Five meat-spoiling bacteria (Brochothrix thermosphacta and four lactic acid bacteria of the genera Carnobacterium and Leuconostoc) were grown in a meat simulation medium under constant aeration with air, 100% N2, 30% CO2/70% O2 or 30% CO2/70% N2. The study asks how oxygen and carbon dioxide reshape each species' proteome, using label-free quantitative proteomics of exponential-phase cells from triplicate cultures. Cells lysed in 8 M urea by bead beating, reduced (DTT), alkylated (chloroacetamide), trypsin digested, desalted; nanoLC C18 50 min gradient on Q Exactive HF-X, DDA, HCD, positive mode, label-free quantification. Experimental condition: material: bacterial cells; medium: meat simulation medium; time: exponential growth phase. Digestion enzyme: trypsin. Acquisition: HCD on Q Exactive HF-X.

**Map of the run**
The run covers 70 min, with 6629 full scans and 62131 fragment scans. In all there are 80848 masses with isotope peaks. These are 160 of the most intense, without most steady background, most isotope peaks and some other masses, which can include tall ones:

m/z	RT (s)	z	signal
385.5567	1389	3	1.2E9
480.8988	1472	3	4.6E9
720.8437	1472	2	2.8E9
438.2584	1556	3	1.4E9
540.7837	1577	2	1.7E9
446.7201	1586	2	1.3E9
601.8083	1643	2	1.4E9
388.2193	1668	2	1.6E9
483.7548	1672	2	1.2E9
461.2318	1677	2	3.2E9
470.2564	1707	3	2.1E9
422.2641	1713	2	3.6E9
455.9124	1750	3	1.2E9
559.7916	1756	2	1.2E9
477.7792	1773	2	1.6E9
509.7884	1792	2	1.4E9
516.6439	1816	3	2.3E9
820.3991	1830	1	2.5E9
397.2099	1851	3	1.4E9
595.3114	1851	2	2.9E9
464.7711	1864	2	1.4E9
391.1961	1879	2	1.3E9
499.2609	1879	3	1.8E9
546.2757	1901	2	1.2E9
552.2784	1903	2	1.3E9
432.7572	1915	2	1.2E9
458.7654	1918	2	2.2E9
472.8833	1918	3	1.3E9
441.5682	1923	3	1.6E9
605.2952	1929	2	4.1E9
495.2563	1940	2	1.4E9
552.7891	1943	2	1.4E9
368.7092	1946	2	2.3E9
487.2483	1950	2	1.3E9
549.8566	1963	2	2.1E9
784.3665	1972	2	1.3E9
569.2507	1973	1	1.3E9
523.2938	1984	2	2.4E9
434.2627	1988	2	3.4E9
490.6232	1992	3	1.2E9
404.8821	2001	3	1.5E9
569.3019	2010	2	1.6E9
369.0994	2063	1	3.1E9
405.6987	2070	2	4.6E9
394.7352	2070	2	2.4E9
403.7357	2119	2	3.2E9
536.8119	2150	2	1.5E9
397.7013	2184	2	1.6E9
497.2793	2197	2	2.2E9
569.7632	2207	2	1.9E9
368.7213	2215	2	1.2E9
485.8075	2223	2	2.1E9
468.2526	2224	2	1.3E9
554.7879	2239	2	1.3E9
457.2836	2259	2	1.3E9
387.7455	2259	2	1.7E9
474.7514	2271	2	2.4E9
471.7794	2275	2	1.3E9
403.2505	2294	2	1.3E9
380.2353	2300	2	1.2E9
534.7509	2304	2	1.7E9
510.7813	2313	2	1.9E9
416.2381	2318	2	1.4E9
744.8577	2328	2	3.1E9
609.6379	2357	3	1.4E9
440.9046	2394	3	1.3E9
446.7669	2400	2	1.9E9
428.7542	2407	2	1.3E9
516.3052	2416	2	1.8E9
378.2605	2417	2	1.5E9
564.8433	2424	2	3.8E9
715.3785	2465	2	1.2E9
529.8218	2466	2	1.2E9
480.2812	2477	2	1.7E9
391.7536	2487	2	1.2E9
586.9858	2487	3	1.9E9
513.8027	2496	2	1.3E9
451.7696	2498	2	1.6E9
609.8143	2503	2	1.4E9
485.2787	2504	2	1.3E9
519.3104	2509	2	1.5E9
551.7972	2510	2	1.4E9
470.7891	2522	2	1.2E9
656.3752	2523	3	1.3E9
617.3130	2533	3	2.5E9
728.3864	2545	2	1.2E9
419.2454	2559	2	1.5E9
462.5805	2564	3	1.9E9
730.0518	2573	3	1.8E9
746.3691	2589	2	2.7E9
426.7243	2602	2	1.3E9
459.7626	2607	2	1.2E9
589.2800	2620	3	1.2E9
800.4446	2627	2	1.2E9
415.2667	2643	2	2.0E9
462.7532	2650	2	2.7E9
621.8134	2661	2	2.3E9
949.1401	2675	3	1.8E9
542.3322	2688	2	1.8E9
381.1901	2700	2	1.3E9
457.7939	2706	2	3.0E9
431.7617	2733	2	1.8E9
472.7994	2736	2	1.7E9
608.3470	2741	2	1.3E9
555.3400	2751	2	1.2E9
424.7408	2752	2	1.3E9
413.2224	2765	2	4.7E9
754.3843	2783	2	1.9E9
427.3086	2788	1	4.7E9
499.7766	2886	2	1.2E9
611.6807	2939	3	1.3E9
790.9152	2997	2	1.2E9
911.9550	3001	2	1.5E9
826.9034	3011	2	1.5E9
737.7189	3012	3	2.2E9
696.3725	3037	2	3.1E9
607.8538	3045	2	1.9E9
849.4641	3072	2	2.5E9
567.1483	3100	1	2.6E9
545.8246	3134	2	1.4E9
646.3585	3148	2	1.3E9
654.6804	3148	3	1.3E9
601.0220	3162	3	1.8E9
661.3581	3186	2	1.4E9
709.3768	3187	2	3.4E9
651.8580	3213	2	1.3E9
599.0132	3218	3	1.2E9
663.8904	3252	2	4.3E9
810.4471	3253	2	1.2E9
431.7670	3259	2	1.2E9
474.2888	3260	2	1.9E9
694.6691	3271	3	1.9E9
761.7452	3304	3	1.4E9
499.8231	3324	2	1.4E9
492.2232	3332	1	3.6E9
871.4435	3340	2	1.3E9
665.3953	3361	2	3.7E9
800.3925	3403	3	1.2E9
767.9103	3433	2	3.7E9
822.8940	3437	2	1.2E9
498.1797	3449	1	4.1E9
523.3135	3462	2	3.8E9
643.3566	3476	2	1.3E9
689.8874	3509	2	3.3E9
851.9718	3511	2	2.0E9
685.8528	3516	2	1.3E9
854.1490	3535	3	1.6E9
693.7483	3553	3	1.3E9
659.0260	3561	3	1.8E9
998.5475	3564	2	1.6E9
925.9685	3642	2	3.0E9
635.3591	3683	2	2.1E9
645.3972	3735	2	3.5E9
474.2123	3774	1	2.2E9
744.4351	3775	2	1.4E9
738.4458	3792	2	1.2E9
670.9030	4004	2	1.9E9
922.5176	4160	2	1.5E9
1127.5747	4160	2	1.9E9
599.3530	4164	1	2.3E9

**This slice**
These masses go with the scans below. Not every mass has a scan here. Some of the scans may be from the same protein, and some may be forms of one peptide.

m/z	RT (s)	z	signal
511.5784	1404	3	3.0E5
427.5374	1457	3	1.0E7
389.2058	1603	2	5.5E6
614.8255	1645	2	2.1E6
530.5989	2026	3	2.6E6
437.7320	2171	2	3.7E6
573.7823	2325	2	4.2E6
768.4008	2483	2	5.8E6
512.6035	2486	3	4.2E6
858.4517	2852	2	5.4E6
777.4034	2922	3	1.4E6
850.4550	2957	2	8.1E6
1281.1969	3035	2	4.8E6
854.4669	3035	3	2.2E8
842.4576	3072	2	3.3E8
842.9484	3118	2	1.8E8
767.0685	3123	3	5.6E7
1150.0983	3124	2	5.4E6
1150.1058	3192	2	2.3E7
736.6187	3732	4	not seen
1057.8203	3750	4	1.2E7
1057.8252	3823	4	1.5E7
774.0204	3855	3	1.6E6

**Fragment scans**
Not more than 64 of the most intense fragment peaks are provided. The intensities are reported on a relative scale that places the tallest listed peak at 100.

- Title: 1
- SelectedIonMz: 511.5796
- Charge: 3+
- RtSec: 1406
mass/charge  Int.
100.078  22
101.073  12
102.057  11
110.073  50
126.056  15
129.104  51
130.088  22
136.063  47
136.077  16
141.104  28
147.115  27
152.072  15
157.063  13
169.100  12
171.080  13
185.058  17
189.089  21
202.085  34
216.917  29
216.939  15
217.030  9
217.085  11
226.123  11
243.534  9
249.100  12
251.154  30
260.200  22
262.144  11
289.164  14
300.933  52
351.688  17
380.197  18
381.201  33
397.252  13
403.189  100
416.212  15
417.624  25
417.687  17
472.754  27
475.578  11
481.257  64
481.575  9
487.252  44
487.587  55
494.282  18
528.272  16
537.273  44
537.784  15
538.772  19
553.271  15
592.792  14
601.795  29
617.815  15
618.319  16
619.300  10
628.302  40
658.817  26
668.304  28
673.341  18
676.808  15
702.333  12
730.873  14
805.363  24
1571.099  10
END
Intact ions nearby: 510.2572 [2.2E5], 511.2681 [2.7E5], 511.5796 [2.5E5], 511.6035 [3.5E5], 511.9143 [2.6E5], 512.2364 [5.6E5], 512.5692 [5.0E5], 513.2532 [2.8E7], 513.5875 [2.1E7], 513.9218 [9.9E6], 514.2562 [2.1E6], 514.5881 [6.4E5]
Putative IDs:
* ESNEEIERQENR | 0.90
From: histidine kinase (RAK27_01160, A0AAW9JX31)
Interpreted peaks: 101.073 -> imm. Q | 102.057 -> a1 | 189.089 -> a2 | 217.085 -> b2 | 289.164 -> y2 | 351.688 -> y5++ | 416.212 -> y6++ | 472.754 -> y7++ | 528.272 -> y8-H2O++ | 537.273 -> y8++ | 592.792 -> y9-H2O++ | 601.795 -> y9++ | 658.817 -> y10++ | 702.333 -> y11++

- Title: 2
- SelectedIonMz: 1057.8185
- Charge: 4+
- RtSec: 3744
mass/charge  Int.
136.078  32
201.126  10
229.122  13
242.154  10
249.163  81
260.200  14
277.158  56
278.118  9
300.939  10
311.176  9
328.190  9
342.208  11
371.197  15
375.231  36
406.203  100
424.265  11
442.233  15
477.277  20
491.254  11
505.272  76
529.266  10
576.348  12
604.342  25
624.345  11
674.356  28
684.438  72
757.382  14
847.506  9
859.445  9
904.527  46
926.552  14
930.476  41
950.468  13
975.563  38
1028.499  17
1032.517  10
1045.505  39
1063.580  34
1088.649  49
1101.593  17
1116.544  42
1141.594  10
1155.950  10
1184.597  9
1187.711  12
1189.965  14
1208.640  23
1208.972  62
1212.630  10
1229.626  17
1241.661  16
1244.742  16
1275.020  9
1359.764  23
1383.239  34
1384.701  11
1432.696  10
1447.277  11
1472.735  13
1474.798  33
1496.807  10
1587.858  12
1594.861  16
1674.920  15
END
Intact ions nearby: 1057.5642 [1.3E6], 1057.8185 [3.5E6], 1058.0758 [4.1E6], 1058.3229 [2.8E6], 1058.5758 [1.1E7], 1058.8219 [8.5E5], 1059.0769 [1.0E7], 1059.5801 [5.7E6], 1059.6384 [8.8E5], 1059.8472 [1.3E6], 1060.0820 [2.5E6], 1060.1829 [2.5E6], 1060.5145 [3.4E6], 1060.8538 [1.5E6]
Putative IDs:
* YIEVVGTYNPVVQPAAVKVEEEKVLGWLAN[Deamidated]GAQPSDTVR as its M+1 isotope | 0.90
From: Small ribosomal subunit protein bS16 (rpsP, A0AAW9K9C2)
Interpreted peaks: 136.078 -> imm. Y | 201.126 -> int TV | 229.122 -> int EV | 242.154 -> int AAV | 249.163 -> a2 | 277.158 -> b2 | 278.118 -> int YN | 311.176 -> int NPV | 328.190 -> int EVV | 342.208 -> int IEV | 406.203 -> b3 | 477.277 -> a4 | 505.272 -> b4 | 576.348 -> a5 | 604.342 -> b5 | 674.356 -> y6 | 930.476 -> y9 | 1045.505 -> y10 | 1063.580 -> y30+++ | 1101.593 -> y31+++ | 1116.544 -> y11 | 1141.594 -> y21-NH3++ | 1155.950 -> y32+++ | 1208.640 -> y34+++ | 1208.972 -> y34+++ isotope | 1229.626 -> y12 | 1241.661 -> y35+++ | 1383.239 -> y26++ | 1447.277 -> y27++ | 1472.735 -> y14 | 1496.807 -> y28++ | 1594.861 -> y30++

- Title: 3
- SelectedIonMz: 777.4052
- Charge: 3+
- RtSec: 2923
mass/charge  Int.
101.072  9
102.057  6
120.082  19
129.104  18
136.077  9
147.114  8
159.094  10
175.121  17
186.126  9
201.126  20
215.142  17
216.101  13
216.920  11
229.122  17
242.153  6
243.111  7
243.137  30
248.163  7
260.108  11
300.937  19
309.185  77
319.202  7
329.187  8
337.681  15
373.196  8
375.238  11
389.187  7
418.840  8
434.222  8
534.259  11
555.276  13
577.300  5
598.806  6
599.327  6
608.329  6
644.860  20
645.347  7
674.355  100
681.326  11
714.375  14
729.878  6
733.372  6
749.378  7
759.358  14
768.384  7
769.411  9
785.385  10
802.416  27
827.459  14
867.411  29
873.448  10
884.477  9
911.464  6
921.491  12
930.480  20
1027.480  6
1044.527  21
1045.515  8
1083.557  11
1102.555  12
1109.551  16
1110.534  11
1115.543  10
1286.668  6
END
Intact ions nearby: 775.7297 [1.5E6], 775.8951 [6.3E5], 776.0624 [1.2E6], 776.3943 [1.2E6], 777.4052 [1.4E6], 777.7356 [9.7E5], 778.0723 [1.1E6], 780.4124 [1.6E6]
Putative IDs:
* VEEEKVLGW[Dioxidation]LANGAQPSDTVR | 0.90
From: Small ribosomal subunit protein bS16 (rpsP, A0AAW9K9C2)
Interpreted peaks: 101.072 -> imm. Q | 102.057 -> imm. E | 159.094 -> imm. W | 175.121 -> y1 | 201.126 -> a2 | 229.122 -> b2 | 243.111 -> int ANG | 337.681 -> y6++ | 375.238 -> y3 | 389.187 -> int LGW[Dioxidation] | 577.300 -> y5 | 599.327 -> b10-H2O++ | 608.329 -> b10++ | 674.355 -> y6 | 714.375 -> b6 | 785.385 -> y7-NH3 | 802.416 -> y7 | 827.459 -> b7 | 873.448 -> y8 | 884.477 -> b8 | 930.480 -> y9 | 1027.480 -> y10-NH3 | 1044.527 -> y10 | 1102.555 -> b9 | 1115.543 -> y11 | 1286.668 -> b11

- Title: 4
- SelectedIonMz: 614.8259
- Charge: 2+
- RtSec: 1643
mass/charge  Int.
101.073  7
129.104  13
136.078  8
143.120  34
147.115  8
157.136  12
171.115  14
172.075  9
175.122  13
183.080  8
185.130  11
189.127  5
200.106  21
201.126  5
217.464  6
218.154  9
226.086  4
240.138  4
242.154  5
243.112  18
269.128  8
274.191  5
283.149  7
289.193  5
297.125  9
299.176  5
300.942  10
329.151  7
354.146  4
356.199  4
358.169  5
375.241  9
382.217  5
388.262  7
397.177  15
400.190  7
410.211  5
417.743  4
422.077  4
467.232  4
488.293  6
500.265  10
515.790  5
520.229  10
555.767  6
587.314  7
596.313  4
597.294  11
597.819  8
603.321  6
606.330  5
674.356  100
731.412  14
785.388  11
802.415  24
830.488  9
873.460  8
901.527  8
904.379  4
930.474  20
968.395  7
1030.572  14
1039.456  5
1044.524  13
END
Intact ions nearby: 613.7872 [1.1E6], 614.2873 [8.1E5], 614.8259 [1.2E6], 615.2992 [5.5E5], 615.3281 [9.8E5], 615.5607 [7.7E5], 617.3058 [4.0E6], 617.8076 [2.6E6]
Compared with scan 3, the neutral mass is about 1101.56 Da lighter. Recurring here: that scan's y1, y3, y6, y7, y8, y9 and y10.
Putative IDs:
* LANGAQPSDTVR | 0.99
From: Small ribosomal subunit protein bS16 (rpsP, A0AAW9K9C2)
Interpreted peaks: 101.073 -> imm. Q | 157.136 -> a2 | 175.122 -> y1 | 185.130 -> b2 | 243.112 -> int ANG | 274.191 -> y2 | 299.176 -> b3 | 356.199 -> b4 | 375.241 -> y3 | 410.211 -> b5-NH3 | 674.356 -> y6 | 785.388 -> y7-NH3 | 802.415 -> y7 | 873.460 -> y8 | 930.474 -> y9 | 1044.524 -> y10

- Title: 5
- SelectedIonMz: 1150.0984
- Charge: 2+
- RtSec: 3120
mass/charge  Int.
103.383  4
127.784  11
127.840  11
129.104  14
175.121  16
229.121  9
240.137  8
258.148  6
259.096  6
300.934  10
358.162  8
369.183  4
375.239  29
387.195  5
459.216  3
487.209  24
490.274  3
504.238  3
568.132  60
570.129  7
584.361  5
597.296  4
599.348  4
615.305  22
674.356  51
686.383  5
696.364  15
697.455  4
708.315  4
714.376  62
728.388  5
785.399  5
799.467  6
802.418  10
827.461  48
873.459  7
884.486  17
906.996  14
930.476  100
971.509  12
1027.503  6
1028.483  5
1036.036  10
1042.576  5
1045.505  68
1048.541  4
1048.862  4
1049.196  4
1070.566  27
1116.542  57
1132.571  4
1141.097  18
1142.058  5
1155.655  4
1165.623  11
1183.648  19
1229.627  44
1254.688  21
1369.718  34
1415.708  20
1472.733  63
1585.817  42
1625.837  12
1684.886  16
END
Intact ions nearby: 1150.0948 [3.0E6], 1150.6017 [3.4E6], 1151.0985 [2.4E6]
Against scan 3, this peptide measures about 31.01 Da lighter. The peaks in common include scan 3's b7, b8, y1, y3, y6, y7, y8 and y9.
Putative IDs:
* VEEEKVLGWLAN[Deamidated]GAQPSDTVR | 0.99
From: Small ribosomal subunit protein bS16 (rpsP, A0AAW9K9C2)
Interpreted peaks: 175.121 -> y1 | 229.121 -> b2 | 240.137 -> int EK-H2O | 258.148 -> int EK | 259.096 -> int EE | 358.162 -> b3 | 369.183 -> int EEK-H2O | 375.239 -> y3 | 387.195 -> int EEK | 459.216 -> a4 | 487.209 -> b4 | 597.296 -> b5-H2O | 615.305 -> b5 | 674.356 -> y6 | 686.383 -> a6 | 696.364 -> b6-H2O | 714.376 -> b6 | 799.467 -> a7 | 802.418 -> y7 | 827.461 -> b7 | 873.459 -> y8 | 884.486 -> b8 | 906.996 -> y17++ | 930.476 -> y9 | 971.509 -> y18++ | 1027.503 -> y10-H2O | 1028.483 -> y10-NH3 | 1036.036 -> y19++ | 1042.576 -> a9 | 1045.505 -> y10 | 1070.566 -> b9 | 1116.542 -> y11 | 1141.097 -> precursor-H2O++ | 1155.655 -> a10 | 1183.648 -> b10 | 1229.627 -> y12 | 1254.688 -> b11 | 1369.718 -> b12 | 1415.708 -> y13 | 1472.733 -> y14 | 1585.817 -> y15 | 1625.837 -> b15 | 1684.886 -> y16

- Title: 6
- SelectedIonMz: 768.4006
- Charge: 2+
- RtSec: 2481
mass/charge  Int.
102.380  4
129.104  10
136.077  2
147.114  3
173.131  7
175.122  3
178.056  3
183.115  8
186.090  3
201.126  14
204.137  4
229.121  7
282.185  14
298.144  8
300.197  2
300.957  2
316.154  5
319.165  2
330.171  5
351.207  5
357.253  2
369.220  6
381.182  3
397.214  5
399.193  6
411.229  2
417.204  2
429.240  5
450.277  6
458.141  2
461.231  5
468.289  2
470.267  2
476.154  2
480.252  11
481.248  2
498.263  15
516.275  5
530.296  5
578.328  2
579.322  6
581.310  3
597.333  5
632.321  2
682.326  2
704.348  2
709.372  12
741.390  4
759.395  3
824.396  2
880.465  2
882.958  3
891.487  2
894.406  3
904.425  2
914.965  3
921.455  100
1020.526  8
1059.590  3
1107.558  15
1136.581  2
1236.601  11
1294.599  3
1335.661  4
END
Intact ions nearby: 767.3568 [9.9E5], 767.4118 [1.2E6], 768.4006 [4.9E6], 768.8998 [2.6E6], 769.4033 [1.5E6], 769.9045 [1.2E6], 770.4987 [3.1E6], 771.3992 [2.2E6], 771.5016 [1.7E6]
Putative IDs:
* VTVESVPDQGTTFR | 0.99
From: histidine kinase (RAK27_01160, A0AAW9JX31)
Interpreted peaks: 173.131 -> a2 | 175.122 -> y1 | 183.115 -> b2-H2O | 186.090 -> int QG | 201.126 -> b2 | 229.121 -> int VE | 282.185 -> b3-H2O | 298.144 -> int VES-H2O | 300.197 -> b3 | 316.154 -> int VES | 330.171 -> int TVE | 399.193 -> int SVPD | 411.229 -> b4-H2O | 417.204 -> int TVES | 429.240 -> b4 | 461.231 -> y8++ | 498.263 -> b5-H2O | 516.275 -> b5 | 581.310 -> y5 | 597.333 -> b6-H2O | 709.372 -> y6 | 759.395 -> precursor-H2O++ | 824.396 -> y7 | 904.425 -> y8-NH3 | 921.455 -> y8 | 1020.526 -> y9 | 1107.558 -> y10 | 1236.601 -> y11 | 1335.661 -> y12

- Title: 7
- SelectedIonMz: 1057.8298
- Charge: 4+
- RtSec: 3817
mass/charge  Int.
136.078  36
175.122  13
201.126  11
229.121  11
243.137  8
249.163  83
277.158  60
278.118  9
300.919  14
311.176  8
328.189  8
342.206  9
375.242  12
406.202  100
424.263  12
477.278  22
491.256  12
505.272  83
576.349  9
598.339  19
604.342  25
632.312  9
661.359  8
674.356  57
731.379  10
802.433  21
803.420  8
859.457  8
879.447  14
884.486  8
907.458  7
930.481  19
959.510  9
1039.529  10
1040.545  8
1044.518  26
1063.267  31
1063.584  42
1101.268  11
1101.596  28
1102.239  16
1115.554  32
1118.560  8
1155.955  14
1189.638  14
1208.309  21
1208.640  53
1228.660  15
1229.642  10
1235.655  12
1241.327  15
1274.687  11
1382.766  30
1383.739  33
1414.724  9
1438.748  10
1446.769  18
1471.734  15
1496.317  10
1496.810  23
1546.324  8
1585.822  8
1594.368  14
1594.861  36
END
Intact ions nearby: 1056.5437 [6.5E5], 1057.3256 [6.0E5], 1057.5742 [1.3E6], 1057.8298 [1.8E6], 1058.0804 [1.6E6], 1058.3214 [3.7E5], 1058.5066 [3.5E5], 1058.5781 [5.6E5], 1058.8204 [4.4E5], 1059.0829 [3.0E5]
Putative IDs:
* YIEVVGTYNPVVQPAAVKVEEEKVLGWLANGAQPSDTVR as its M+2 isotope | 0.90
From: Small ribosomal subunit protein bS16 (rpsP, A0AAW9K9C2)
Interpreted peaks: 136.078 -> imm. Y | 175.122 -> y1 | 201.126 -> int TV | 229.121 -> int EV | 243.137 -> int IE | 249.163 -> a2 | 277.158 -> b2 | 278.118 -> int YN | 311.176 -> int NPV | 328.189 -> int EVV | 342.206 -> int IEV | 375.242 -> y3 | 406.202 -> b3 | 424.263 -> int PVVQ | 477.278 -> a4 | 505.272 -> b4 | 576.349 -> a5 | 604.342 -> b5 | 661.359 -> b6 | 674.356 -> y6 | 907.458 -> b8-H2O | 930.481 -> y9 | 1039.529 -> b9 | 1044.518 -> y10 | 1063.267 -> y30+++ | 1101.268 -> y31+++ | 1101.596 -> y31+++ isotope | 1115.554 -> y11 | 1118.560 -> b10-H2O | 1208.309 -> y34+++ | 1208.640 -> y34+++ isotope | 1228.660 -> y12 | 1235.655 -> b11 | 1241.327 -> y35+++ | 1382.766 -> y26++ | 1414.724 -> y13 | 1446.769 -> y27++ | 1471.734 -> y14 | 1496.317 -> y28++ | 1496.810 -> y28++ isotope | 1594.368 -> y30++ | 1594.861 -> y30++ isotope

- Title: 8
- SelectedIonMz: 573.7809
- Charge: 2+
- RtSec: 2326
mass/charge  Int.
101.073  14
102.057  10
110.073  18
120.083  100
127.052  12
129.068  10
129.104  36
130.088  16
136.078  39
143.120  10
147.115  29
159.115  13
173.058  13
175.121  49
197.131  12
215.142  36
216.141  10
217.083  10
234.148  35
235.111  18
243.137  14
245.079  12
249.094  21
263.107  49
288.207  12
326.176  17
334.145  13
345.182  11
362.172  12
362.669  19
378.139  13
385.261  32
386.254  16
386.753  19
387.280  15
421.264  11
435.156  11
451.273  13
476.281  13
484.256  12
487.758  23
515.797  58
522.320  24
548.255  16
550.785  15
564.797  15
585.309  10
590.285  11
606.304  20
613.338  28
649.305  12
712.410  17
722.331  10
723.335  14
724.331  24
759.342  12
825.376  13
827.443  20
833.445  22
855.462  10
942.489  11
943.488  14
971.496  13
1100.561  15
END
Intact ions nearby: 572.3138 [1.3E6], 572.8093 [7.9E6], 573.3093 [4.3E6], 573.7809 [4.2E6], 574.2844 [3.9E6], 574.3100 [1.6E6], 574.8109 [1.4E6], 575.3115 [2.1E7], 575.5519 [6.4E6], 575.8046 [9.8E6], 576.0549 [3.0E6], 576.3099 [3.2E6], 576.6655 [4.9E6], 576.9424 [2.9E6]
Putative IDs:
* GDFDVHLESK | 0.99
From: histidine kinase (RAK27_01160, A0AAW9JX31)
Interpreted peaks: 102.057 -> imm. E | 110.073 -> imm. H | 120.083 -> imm. F | 129.104 -> y1-H2O | 130.088 -> y1-NH3 | 147.115 -> y1 | 173.058 -> b2 | 234.148 -> y2 | 345.182 -> y3-H2O | 435.156 -> b4 | 476.281 -> y4 | 487.758 -> y8++ | 613.338 -> y5 | 712.410 -> y6 | 827.443 -> y7
Probable co-eluting peptide: M[Oxidation]TELQGTSGFEHPIR (3+, m/z 573.62): 175.121 -> y1 | 249.094 -> b2 | 288.207 -> y2 | 378.139 -> b3 | 385.261 -> y3 | 522.320 -> y4 | 855.462 -> y7 | 942.489 -> y8 | 1100.561 -> y10

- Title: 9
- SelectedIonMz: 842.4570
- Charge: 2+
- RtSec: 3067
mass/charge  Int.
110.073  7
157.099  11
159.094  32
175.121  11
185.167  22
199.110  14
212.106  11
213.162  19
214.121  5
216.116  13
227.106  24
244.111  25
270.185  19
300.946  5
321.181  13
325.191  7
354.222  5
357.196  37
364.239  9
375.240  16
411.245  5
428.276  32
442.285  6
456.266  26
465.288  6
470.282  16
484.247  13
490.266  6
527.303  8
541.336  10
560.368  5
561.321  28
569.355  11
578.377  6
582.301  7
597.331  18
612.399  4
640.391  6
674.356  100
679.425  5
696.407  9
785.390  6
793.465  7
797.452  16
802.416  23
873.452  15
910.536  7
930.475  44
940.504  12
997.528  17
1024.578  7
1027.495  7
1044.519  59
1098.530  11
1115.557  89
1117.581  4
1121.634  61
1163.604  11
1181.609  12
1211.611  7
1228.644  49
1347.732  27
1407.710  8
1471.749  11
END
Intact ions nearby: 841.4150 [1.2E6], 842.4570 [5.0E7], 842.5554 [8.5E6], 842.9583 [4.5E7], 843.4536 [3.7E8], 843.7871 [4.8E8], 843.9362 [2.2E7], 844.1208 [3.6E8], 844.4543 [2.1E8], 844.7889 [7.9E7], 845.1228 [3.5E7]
Against scan 4, this peptide measures about 455.26 Da heavier. Recurring here: scan 4's y1, y3, y6, y7, y8, y9 and y10. Shifted by that mass: scan 4's b2 to 640.391 (b6 here).
Putative IDs:
* VLGWLANGAQPSDTVR | 0.99
From: Small ribosomal subunit protein bS16 (rpsP, A0AAW9K9C2)
Interpreted peaks: 159.094 -> imm. W | 175.121 -> y1 | 185.167 -> a2 | 213.162 -> b2 | 216.116 -> int GW-CO | 244.111 -> int GW | 270.185 -> b3 | 357.196 -> int LGW | 375.240 -> y3 | 456.266 -> b4 | 470.282 -> int LGWL | 490.266 -> y4 | 569.355 -> b5 | 612.399 -> a6 | 640.391 -> b6 | 674.356 -> y6 | 785.390 -> y7-NH3 | 802.416 -> y7 | 873.452 -> y8 | 930.475 -> y9 | 1027.495 -> y10-NH3 | 1044.519 -> y10 | 1098.530 -> y11-NH3 | 1115.557 -> y11 | 1211.611 -> y12-NH3 | 1228.644 -> y12 | 1471.749 -> y14
Probable co-eluting peptide: ILHTLTNM[Oxidation]GPSPEPNLTVLYSSK (3+, m/z 843.45): 321.181 -> y3 | 364.239 -> b3 | 465.288 -> b4 | 484.247 -> y4 | 578.377 -> b5 | 597.331 -> y5 | 679.425 -> b6 | 793.465 -> b7 | 797.452 -> y7 | 910.536 -> y8 | 940.504 -> b8 | 997.528 -> b9 | 1024.578 -> y9 | 1121.634 -> y10 | 1181.609 -> b11 | 1347.732 -> y12 | 1407.710 -> b13

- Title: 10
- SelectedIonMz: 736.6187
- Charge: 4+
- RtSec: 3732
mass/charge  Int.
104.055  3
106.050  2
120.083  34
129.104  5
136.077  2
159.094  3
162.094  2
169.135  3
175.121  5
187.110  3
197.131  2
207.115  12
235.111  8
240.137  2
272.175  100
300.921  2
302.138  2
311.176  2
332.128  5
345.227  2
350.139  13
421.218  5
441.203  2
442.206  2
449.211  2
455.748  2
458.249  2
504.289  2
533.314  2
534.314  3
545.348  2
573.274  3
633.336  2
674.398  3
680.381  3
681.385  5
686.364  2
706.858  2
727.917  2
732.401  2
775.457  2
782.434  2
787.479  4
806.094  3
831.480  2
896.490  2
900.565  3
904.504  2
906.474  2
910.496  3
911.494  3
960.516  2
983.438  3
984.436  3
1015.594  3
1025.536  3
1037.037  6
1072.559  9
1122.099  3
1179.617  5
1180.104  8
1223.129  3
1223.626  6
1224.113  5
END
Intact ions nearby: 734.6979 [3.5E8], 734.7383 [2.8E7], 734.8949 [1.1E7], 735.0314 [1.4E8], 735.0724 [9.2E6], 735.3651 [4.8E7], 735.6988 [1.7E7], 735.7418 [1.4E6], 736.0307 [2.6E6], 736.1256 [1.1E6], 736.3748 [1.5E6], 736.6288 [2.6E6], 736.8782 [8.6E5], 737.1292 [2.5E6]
Putative IDs: unassigned

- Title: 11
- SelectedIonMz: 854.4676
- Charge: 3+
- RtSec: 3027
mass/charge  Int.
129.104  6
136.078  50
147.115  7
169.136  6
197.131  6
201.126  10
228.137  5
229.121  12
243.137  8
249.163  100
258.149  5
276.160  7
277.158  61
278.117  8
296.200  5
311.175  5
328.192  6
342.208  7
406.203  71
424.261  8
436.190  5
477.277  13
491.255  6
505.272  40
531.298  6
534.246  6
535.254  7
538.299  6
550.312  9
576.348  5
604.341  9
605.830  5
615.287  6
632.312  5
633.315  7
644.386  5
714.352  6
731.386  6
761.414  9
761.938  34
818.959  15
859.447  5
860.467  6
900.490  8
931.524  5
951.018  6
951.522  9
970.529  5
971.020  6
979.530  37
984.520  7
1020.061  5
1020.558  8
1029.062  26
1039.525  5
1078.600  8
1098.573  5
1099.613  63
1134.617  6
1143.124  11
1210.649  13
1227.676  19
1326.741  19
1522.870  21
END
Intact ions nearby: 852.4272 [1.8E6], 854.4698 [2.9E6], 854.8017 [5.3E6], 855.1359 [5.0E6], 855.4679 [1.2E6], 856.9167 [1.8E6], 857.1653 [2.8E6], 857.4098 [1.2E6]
Putative IDs:
* YIEVVGTYNPVVQPAAVKVEEEK | 0.99
From: Small ribosomal subunit protein bS16 (rpsP, A0AAW9K9C2)
Interpreted peaks: 129.104 -> y1-H2O | 136.078 -> imm. Y | 147.115 -> y1 | 169.136 -> int PV-CO | 197.131 -> int PV | 201.126 -> int EV-CO | 228.137 -> int VQ | 229.121 -> int EV | 243.137 -> int IE | 249.163 -> a2 | 258.149 -> y2-H2O | 276.160 -> y2 | 277.158 -> b2 | 278.117 -> int YN | 296.200 -> int PVV | 311.175 -> int NPV | 328.192 -> int EVV | 342.208 -> int IEV | 406.203 -> b3 | 424.261 -> int PVVQ | 436.190 -> int GTYN | 477.277 -> a4 | 505.272 -> b4 | 534.246 -> y4 | 550.312 -> y10++ | 576.348 -> a5 | 604.341 -> b5 | 605.830 -> y11-NH3++ | 633.315 -> y5 | 761.414 -> y6 | 761.938 -> y14++ | 818.959 -> y15++ | 900.490 -> y16++ | 931.524 -> y8 | 951.018 -> y17++ | 951.522 -> y17++ isotope | 970.529 -> y18-H2O++ | 971.020 -> y18-NH3++ | 979.530 -> y18++ | 1020.061 -> y19-H2O++ | 1020.558 -> y19-NH3++ | 1029.062 -> y19++ | 1039.525 -> b9 | 1078.600 -> y20++ | 1099.613 -> y10 | 1134.617 -> b21-H2O++ | 1143.124 -> y21++ | 1210.649 -> y11-NH3 | 1227.676 -> y11 | 1326.741 -> y12 | 1522.870 -> y14

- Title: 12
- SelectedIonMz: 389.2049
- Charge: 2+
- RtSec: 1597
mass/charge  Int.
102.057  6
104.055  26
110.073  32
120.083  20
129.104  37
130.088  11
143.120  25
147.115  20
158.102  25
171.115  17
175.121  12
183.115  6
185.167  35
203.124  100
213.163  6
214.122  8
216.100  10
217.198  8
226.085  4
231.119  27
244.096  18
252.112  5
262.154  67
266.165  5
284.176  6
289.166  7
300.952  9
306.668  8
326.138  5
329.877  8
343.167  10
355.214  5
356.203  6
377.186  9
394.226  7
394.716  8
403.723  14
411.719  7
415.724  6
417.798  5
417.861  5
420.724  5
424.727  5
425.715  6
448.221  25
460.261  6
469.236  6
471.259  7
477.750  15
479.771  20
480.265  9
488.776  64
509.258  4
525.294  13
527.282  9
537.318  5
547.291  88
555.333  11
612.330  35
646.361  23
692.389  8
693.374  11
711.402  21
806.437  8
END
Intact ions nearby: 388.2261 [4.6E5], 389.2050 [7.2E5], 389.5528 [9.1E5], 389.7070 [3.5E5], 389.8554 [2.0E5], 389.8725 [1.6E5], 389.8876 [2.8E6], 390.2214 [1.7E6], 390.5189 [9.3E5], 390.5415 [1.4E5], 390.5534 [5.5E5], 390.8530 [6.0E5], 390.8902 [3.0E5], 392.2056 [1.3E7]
Putative IDs:
* MVVADSR | 0.98
From: Small ribosomal subunit protein bS16 (rpsP, A0AAW9K9C2)
Interpreted peaks: 104.055 -> imm. M | 175.121 -> y1 | 203.124 -> a2 | 216.100 -> y4-NH3++ | 231.119 -> b2 | 262.154 -> y2 | 377.186 -> y3 | 448.221 -> y4 | 547.291 -> y5 | 646.361 -> y6

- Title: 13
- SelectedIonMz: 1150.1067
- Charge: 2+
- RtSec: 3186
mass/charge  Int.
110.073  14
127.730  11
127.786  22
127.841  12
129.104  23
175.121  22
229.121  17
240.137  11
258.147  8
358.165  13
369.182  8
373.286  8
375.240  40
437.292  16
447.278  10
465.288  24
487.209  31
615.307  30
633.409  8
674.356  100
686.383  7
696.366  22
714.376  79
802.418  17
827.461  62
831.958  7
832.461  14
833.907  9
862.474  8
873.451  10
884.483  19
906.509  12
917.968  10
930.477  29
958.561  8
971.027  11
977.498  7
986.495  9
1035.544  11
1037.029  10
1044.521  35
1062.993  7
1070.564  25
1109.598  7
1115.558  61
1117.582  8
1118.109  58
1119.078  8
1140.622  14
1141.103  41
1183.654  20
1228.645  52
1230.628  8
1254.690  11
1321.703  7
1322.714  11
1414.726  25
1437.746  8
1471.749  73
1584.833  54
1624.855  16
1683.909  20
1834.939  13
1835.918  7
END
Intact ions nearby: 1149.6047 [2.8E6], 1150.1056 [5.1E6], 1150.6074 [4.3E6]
Putative IDs:
* VEEEKVLGWLANGAQPSDTVR as its M+1 isotope | 0.99
From: Small ribosomal subunit protein bS16 (rpsP, A0AAW9K9C2)
Interpreted peaks: 175.121 -> y1 | 229.121 -> b2 | 240.137 -> int EK-H2O | 258.147 -> int EK | 358.165 -> b3 | 375.240 -> y3 | 487.209 -> b4 | 615.307 -> b5 | 674.356 -> y6 | 686.383 -> a6 | 696.366 -> b6-H2O | 714.376 -> b6 | 802.418 -> y7 | 827.461 -> b7 | 873.451 -> y8 | 884.483 -> b8 | 906.509 -> y17++ | 930.477 -> y9 | 971.027 -> y18++ | 1035.544 -> y19++ | 1044.521 -> y10 | 1070.564 -> b9 | 1115.558 -> y11 | 1183.654 -> b10 | 1228.645 -> y12 | 1254.690 -> b11 | 1414.726 -> y13 | 1471.749 -> y14 | 1584.833 -> y15 | 1624.855 -> b15 | 1683.909 -> y16

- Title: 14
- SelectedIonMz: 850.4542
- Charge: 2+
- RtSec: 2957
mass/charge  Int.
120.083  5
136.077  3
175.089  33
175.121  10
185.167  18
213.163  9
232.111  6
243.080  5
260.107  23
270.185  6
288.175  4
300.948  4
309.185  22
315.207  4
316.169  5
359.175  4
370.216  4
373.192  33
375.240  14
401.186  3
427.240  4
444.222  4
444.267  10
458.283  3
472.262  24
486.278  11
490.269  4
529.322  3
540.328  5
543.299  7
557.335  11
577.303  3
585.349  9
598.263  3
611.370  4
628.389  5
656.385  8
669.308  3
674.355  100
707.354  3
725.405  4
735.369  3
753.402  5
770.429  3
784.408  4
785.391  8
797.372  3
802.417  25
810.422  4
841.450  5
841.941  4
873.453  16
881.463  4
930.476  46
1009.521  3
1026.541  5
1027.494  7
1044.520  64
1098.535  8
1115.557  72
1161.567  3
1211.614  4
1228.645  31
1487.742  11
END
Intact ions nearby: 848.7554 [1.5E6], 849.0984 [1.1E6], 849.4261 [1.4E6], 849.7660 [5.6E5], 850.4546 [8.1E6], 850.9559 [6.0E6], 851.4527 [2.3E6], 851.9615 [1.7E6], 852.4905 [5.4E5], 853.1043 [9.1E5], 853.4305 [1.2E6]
Against scan 9, this peptide measures about 15.99 Da heavier. The peaks in common include that scan's y4, y6, y7, y8, y9, y10, y11 and y12. Moved by the same mass: scan 9's b4 to 472.262, b5 to 585.349, b6 to 656.385, y14 to 1487.742.
Putative IDs:
* VLGW[Oxidation]LANGAQPSDTVR | 0.90
From: Small ribosomal subunit protein bS16 (rpsP, A0AAW9K9C2)
Interpreted peaks: 175.121 -> y1 | 185.167 -> a2 | 213.163 -> b2 | 232.111 -> int GW[Oxidation]-CO | 260.107 -> int GW[Oxidation] | 270.185 -> b3 | 288.175 -> int W[Oxidation]L-CO | 316.169 -> int W[Oxidation]L | 373.192 -> int LGW[Oxidation] | 375.240 -> y3 | 444.267 -> a4 | 472.262 -> b4 | 486.278 -> int LGW[Oxidation]L | 490.269 -> y4 | 577.303 -> y5 | 585.349 -> b5 | 628.389 -> a6 | 656.385 -> b6 | 674.355 -> y6 | 707.354 -> y13-NH3++ | 735.369 -> y14-H2O++ | 753.402 -> b7-NH3 | 770.429 -> b7 | 784.408 -> y7-H2O | 785.391 -> y7-NH3 | 802.417 -> y7 | 810.422 -> b8-NH3 | 841.450 -> precursor-H2O++ | 841.941 -> precursor-NH3++ | 873.453 -> y8 | 881.463 -> b9-NH3 | 930.476 -> y9 | 1009.521 -> b10-NH3 | 1026.541 -> b10 | 1027.494 -> y10-NH3 | 1044.520 -> y10 | 1098.535 -> y11-NH3 | 1115.557 -> y11 | 1211.614 -> y12-NH3 | 1228.645 -> y12 | 1487.742 -> y14

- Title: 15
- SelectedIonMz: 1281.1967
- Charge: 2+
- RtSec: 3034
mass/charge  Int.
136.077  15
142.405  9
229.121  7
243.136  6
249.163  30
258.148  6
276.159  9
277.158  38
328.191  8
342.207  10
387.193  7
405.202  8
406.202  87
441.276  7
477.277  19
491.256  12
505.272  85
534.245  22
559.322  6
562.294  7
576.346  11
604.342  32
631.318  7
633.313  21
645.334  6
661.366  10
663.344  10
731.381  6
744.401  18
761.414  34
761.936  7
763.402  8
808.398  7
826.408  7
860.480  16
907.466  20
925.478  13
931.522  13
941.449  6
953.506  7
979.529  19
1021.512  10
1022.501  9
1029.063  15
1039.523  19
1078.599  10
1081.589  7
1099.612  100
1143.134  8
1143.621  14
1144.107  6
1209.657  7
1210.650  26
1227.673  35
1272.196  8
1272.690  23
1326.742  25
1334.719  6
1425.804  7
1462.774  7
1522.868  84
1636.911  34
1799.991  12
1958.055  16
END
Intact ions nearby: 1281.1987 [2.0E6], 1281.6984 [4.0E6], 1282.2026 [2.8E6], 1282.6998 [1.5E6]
The same neutral mass as scan 11, at another charge and at about the same time. The peaks in common include that scan's y10, y11, y12, y14, y14++, y18++, y19++ and y20++.
Putative IDs:
* YIEVVGTYNPVVQPAAVKVEEEK | 0.99
From: Small ribosomal subunit protein bS16 (rpsP, A0AAW9K9C2)
Interpreted peaks: 136.077 -> imm. Y | 229.121 -> int EV | 243.136 -> int IE | 249.163 -> a2 | 258.148 -> y2-H2O | 276.159 -> y2 | 277.158 -> b2 | 328.191 -> int EVV | 342.207 -> int IEV | 387.193 -> y3-H2O | 405.202 -> y3 | 406.202 -> b3 | 441.276 -> int IEVV | 477.277 -> a4 | 505.272 -> b4 | 534.245 -> y4 | 576.346 -> a5 | 604.342 -> b5 | 633.313 -> y5 | 661.366 -> b6 | 744.401 -> b7-H2O | 761.414 -> y6 | 761.936 -> y14++ | 860.480 -> y7 | 907.466 -> b8-H2O | 925.478 -> b8 | 931.522 -> y8 | 979.529 -> y18++ | 1021.512 -> b9-H2O | 1022.501 -> b9-NH3 | 1029.063 -> y19++ | 1039.523 -> b9 | 1078.599 -> y20++ | 1099.612 -> y10 | 1143.621 -> b21++ | 1209.657 -> y11-H2O | 1210.650 -> y11-NH3 | 1227.673 -> y11 | 1272.196 -> precursor-H2O++ | 1272.690 -> precursor-NH3++ | 1326.742 -> y12 | 1334.719 -> b12 | 1425.804 -> y13 | 1462.774 -> b13 | 1522.868 -> y14 | 1636.911 -> y15 | 1799.991 -> y16 | 1958.055 -> y18

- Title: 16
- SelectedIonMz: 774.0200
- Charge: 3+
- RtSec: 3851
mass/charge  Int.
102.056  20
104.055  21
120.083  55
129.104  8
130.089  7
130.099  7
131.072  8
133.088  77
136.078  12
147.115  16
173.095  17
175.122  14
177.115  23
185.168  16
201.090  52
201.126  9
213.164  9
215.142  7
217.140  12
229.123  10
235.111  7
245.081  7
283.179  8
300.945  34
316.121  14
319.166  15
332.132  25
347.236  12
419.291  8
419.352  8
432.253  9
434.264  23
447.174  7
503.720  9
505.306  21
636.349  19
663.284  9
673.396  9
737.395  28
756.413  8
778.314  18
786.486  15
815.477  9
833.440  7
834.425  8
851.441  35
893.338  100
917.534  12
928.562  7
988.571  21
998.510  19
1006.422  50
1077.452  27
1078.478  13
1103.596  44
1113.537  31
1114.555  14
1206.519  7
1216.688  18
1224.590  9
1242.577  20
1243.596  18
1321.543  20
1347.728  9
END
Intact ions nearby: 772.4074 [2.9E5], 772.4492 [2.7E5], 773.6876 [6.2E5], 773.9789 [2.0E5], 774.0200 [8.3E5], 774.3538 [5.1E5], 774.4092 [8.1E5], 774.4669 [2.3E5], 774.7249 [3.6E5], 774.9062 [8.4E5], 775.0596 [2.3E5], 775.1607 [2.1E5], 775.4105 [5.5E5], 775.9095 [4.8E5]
Putative IDs:
* DRDEFDDLAEDFNTMASSLK as its M+1 isotope | 0.99
From: histidine kinase (RAK27_01160, A0AAW9JX31)
Interpreted peaks: 102.056 -> imm. E | 104.055 -> imm. M | 120.083 -> imm. F | 129.104 -> y1-H2O | 130.089 -> y1-NH3 | 147.115 -> y1 | 173.095 -> int AE-CO | 201.090 -> int AE | 201.126 -> int SL | 229.123 -> int DL | 245.081 -> int DE | 316.121 -> int AED | 347.236 -> y3 | 434.264 -> y4 | 447.174 -> b7++ | 503.720 -> b8++ | 505.306 -> y5 | 636.349 -> y6 | 663.284 -> b5 | 737.395 -> y7 | 778.314 -> b6 | 833.440 -> y8-H2O | 834.425 -> y8-NH3 | 851.441 -> y8 | 893.338 -> b7 | 998.510 -> y9 | 1006.422 -> b8 | 1077.452 -> b9 | 1113.537 -> y10 | 1206.519 -> b10 | 1224.590 -> y11-H2O | 1242.577 -> y11 | 1321.543 -> b11

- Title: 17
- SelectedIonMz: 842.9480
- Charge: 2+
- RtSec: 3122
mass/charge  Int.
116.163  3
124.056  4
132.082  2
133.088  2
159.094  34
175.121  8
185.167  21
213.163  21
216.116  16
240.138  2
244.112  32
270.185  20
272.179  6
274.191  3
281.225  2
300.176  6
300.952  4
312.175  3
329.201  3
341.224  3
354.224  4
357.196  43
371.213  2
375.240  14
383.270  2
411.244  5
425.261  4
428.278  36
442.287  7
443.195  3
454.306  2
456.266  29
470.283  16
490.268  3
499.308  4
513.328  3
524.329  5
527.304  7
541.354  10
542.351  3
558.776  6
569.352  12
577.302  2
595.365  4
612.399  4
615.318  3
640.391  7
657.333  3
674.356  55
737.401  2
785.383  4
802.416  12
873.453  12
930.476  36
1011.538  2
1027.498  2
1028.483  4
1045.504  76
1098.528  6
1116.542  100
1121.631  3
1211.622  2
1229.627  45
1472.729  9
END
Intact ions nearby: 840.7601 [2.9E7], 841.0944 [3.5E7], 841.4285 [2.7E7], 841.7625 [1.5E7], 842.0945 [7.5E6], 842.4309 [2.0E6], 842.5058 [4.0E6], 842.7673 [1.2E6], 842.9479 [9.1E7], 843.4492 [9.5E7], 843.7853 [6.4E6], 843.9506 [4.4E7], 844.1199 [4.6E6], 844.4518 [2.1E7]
Compared with scan 9, the neutral mass is about 0.98 Da heavier. Shared peaks include scan 9's b6, y1, y3, y4, y6, y7, y8 and y9. Shifted by that mass: scan 9's y10 to 1045.504, y11 to 1116.542, y12 to 1229.627, y14 to 1472.729.
Putative IDs:
* VLGWLAN[Deamidated]GAQPSDTVR | 0.99
From: Small ribosomal subunit protein bS16 (rpsP, A0AAW9K9C2)
Interpreted peaks: 159.094 -> imm. W | 175.121 -> y1 | 185.167 -> a2 | 213.163 -> b2 | 216.116 -> int GW-CO | 244.112 -> int GW | 270.185 -> b3 | 272.179 -> int WL-CO | 274.191 -> y2 | 300.176 -> int WL | 357.196 -> int LGW | 371.213 -> int WLA | 375.240 -> y3 | 456.266 -> b4 | 470.283 -> int LGWL | 490.268 -> y4 | 541.354 -> a5 | 558.776 -> y11++ | 569.352 -> b5 | 577.302 -> y5 | 612.399 -> a6 | 615.318 -> y12++ | 640.391 -> b6 | 657.333 -> y6-NH3 | 674.356 -> y6 | 737.401 -> b7-H2O | 785.383 -> y7-NH3 | 802.416 -> y7 | 873.453 -> y8 | 930.476 -> y9 | 1011.538 -> b10 | 1027.498 -> y10-H2O | 1028.483 -> y10-NH3 | 1045.504 -> y10 | 1098.528 -> y11-H2O | 1116.542 -> y11 | 1211.622 -> y12-H2O | 1229.627 -> y12 | 1472.729 -> y14

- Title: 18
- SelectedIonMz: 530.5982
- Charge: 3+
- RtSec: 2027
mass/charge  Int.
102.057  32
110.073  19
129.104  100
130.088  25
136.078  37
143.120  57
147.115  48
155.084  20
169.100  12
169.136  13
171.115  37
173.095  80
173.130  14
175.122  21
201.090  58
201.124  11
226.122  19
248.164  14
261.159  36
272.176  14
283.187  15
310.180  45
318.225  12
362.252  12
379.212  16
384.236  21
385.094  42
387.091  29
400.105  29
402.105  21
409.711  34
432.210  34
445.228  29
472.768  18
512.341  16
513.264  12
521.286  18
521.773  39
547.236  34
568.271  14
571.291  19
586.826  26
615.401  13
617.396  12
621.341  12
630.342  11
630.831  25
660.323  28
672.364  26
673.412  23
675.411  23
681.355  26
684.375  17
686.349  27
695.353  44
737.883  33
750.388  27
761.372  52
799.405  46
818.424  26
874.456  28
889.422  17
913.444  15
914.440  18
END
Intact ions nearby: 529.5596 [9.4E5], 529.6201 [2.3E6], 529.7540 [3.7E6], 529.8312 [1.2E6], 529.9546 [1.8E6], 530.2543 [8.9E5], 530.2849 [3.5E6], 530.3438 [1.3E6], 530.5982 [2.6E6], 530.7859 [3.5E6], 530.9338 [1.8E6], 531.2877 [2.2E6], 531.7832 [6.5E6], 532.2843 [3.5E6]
Putative IDs:
* AEESGNKLTLDC[Carbamidomethyl]PR | 0.99
From: histidine kinase (RAK27_01160, A0AAW9JX31)
Interpreted peaks: 102.057 -> imm. E | 173.095 -> a2 | 175.122 -> y1 | 201.090 -> b2 | 272.176 -> y2 | 432.210 -> y3 | 547.236 -> y4 | 630.831 -> y11++ | 660.323 -> y5 | 686.349 -> y12-H2O++ | 695.353 -> y12++ | 761.372 -> y6 | 874.456 -> y7 | 913.444 -> b9-NH3

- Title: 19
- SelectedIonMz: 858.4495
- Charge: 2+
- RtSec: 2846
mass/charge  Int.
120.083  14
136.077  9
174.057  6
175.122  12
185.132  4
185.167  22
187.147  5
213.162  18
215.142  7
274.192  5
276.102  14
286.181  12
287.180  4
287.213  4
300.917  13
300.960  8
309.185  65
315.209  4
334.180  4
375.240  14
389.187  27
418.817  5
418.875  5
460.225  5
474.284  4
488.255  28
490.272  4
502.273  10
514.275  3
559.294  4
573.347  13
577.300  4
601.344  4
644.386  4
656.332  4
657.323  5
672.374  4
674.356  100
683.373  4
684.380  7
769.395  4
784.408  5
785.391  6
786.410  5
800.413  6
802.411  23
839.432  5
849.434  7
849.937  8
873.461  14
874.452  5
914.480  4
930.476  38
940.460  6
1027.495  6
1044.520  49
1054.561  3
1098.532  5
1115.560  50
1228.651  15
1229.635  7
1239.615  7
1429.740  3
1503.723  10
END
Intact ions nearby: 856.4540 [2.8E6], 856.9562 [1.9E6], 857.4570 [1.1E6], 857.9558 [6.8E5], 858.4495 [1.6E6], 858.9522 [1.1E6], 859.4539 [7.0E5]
Relative to scan 9, this peptide measures about 31.98 Da heavier. Shared peaks include that scan's y4, y6, y7, y8, y9, y10, y11 and y12. Moved by the same mass: that scan's b4 to 488.255, b5 to 601.344, b6 to 672.374, y14 to 1503.723.
Putative IDs:
* VLGW[Dioxidation]LANGAQPSDTVR | 0.90
From: Small ribosomal subunit protein bS16 (rpsP, A0AAW9K9C2)
Interpreted peaks: 175.122 -> y1 | 185.132 -> int LA | 185.167 -> a2 | 213.162 -> b2 | 274.192 -> y2 | 276.102 -> int GW[Dioxidation] | 375.240 -> y3 | 389.187 -> int LGW[Dioxidation] | 460.225 -> int GW[Dioxidation]LA | 488.255 -> b4 | 490.272 -> y4 | 502.273 -> int LGW[Dioxidation]L | 559.294 -> y5-H2O | 573.347 -> a5 | 577.300 -> y5 | 601.344 -> b5 | 644.386 -> a6 | 657.323 -> y6-NH3 | 672.374 -> b6 | 674.356 -> y6 | 769.395 -> b7-NH3 | 784.408 -> y7-H2O | 785.391 -> y7-NH3 | 800.413 -> y15-NH3++ | 802.411 -> y7 | 849.434 -> precursor-H2O++ | 849.937 -> precursor-NH3++ | 873.461 -> y8 | 914.480 -> b9 | 930.476 -> y9 | 1027.495 -> y10-NH3 | 1044.520 -> y10 | 1098.532 -> y11-NH3 | 1115.560 -> y11 | 1228.651 -> y12 | 1503.723 -> y14

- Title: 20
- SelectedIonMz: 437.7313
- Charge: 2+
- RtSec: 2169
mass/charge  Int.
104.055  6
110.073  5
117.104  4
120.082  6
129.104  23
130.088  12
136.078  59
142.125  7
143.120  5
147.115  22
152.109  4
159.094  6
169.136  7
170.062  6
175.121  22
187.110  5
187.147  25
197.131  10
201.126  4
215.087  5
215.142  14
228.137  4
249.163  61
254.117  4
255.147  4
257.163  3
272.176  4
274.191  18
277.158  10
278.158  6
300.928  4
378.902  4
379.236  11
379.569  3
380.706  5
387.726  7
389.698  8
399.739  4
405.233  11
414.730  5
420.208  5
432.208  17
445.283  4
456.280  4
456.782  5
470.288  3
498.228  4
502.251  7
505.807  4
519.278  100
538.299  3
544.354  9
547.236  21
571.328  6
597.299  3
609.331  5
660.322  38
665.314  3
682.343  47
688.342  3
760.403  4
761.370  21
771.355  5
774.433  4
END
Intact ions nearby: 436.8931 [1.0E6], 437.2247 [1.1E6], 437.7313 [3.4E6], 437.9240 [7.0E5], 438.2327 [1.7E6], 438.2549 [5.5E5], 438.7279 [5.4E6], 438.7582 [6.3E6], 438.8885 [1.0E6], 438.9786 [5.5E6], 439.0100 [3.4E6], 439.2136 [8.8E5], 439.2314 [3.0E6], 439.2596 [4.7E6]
Relative to scan 18, the neutral mass is about 715.32 Da lighter. Shared peaks include scan 18's y1, y2, y3, y4, y5 and y6.
Putative IDs:
* LTLDC[Carbamidomethyl]PR | 0.98
From: histidine kinase (RAK27_01160, A0AAW9JX31)
Interpreted peaks: 175.121 -> y1 | 187.147 -> a2 | 197.131 -> b2-H2O | 215.142 -> b2 | 255.147 -> y2-NH3 | 272.176 -> y2 | 432.208 -> y3 | 547.236 -> y4 | 660.322 -> y5 | 761.370 -> y6

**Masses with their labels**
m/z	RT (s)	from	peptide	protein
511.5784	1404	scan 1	ESNEEIERQENR	histidine kinase (A0AAW9JX31)
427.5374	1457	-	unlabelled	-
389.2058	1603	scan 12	MVVADSR	rpsP
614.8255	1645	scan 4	LANGAQPSDTVR	rpsP
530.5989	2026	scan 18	AEESGNKLTLDC[Carbamidomethyl]PR	histidine kinase (A0AAW9JX31)
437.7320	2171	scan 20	LTLDC[Carbamidomethyl]PR	histidine kinase (A0AAW9JX31)
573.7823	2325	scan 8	GDFDVHLESK	histidine kinase (A0AAW9JX31)
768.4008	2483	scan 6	VTVESVPDQGTTFR	histidine kinase (A0AAW9JX31)
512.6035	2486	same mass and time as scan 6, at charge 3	VTVESVPDQGTTFR	histidine kinase (A0AAW9JX31)
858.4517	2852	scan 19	VLGW[Dioxidation]LANGAQPSDTVR	rpsP
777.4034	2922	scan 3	VEEEKVLGW[Dioxidation]LANGAQPSDTVR	rpsP
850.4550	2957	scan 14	VLGW[Oxidation]LANGAQPSDTVR	rpsP
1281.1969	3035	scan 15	YIEVVGTYNPVVQPAAVKVEEEK	rpsP
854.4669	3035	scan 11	YIEVVGTYNPVVQPAAVKVEEEK	rpsP
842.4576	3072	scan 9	VLGWLANGAQPSDTVR	rpsP
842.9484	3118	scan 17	VLGWLAN[Deamidated]GAQPSDTVR	rpsP
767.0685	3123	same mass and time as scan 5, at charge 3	VEEEKVLGWLAN[Deamidated]GAQPSDTVR	rpsP
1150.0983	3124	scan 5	VEEEKVLGWLAN[Deamidated]GAQPSDTVR	rpsP
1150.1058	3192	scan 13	VEEEKVLGWLANGAQPSDTVR as its M+1 isotope	rpsP
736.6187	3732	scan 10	unlabelled	-
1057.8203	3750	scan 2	YIEVVGTYNPVVQPAAVKVEEEKVLGWLAN[Deamidated]GAQPSDTVR as its M+1 isotope	rpsP
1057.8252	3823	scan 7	YIEVVGTYNPVVQPAAVKVEEEKVLGWLANGAQPSDTVR as its M+2 isotope	rpsP
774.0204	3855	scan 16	DRDEFDDLAEDFNTMASSLK as its M+1 isotope	histidine kinase (A0AAW9JX31)

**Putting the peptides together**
- Scans 1, 6, 8, 16, 18 and 20: 6 peptides of histidine kinase (RAK27_01160, A0AAW9JX31). These scans cover residues 203-244, 336-349 and 447-460 of its 483 residues.
- Scans 2, 3, 4, 5, 7, 9, 11, 12, 13, 14, 15, 17 and 19: 6 peptides of Small ribosomal subunit protein bS16 (rpsP, A0AAW9K9C2). These scans cover residues 20-26 and 33-71 of its 90 residues.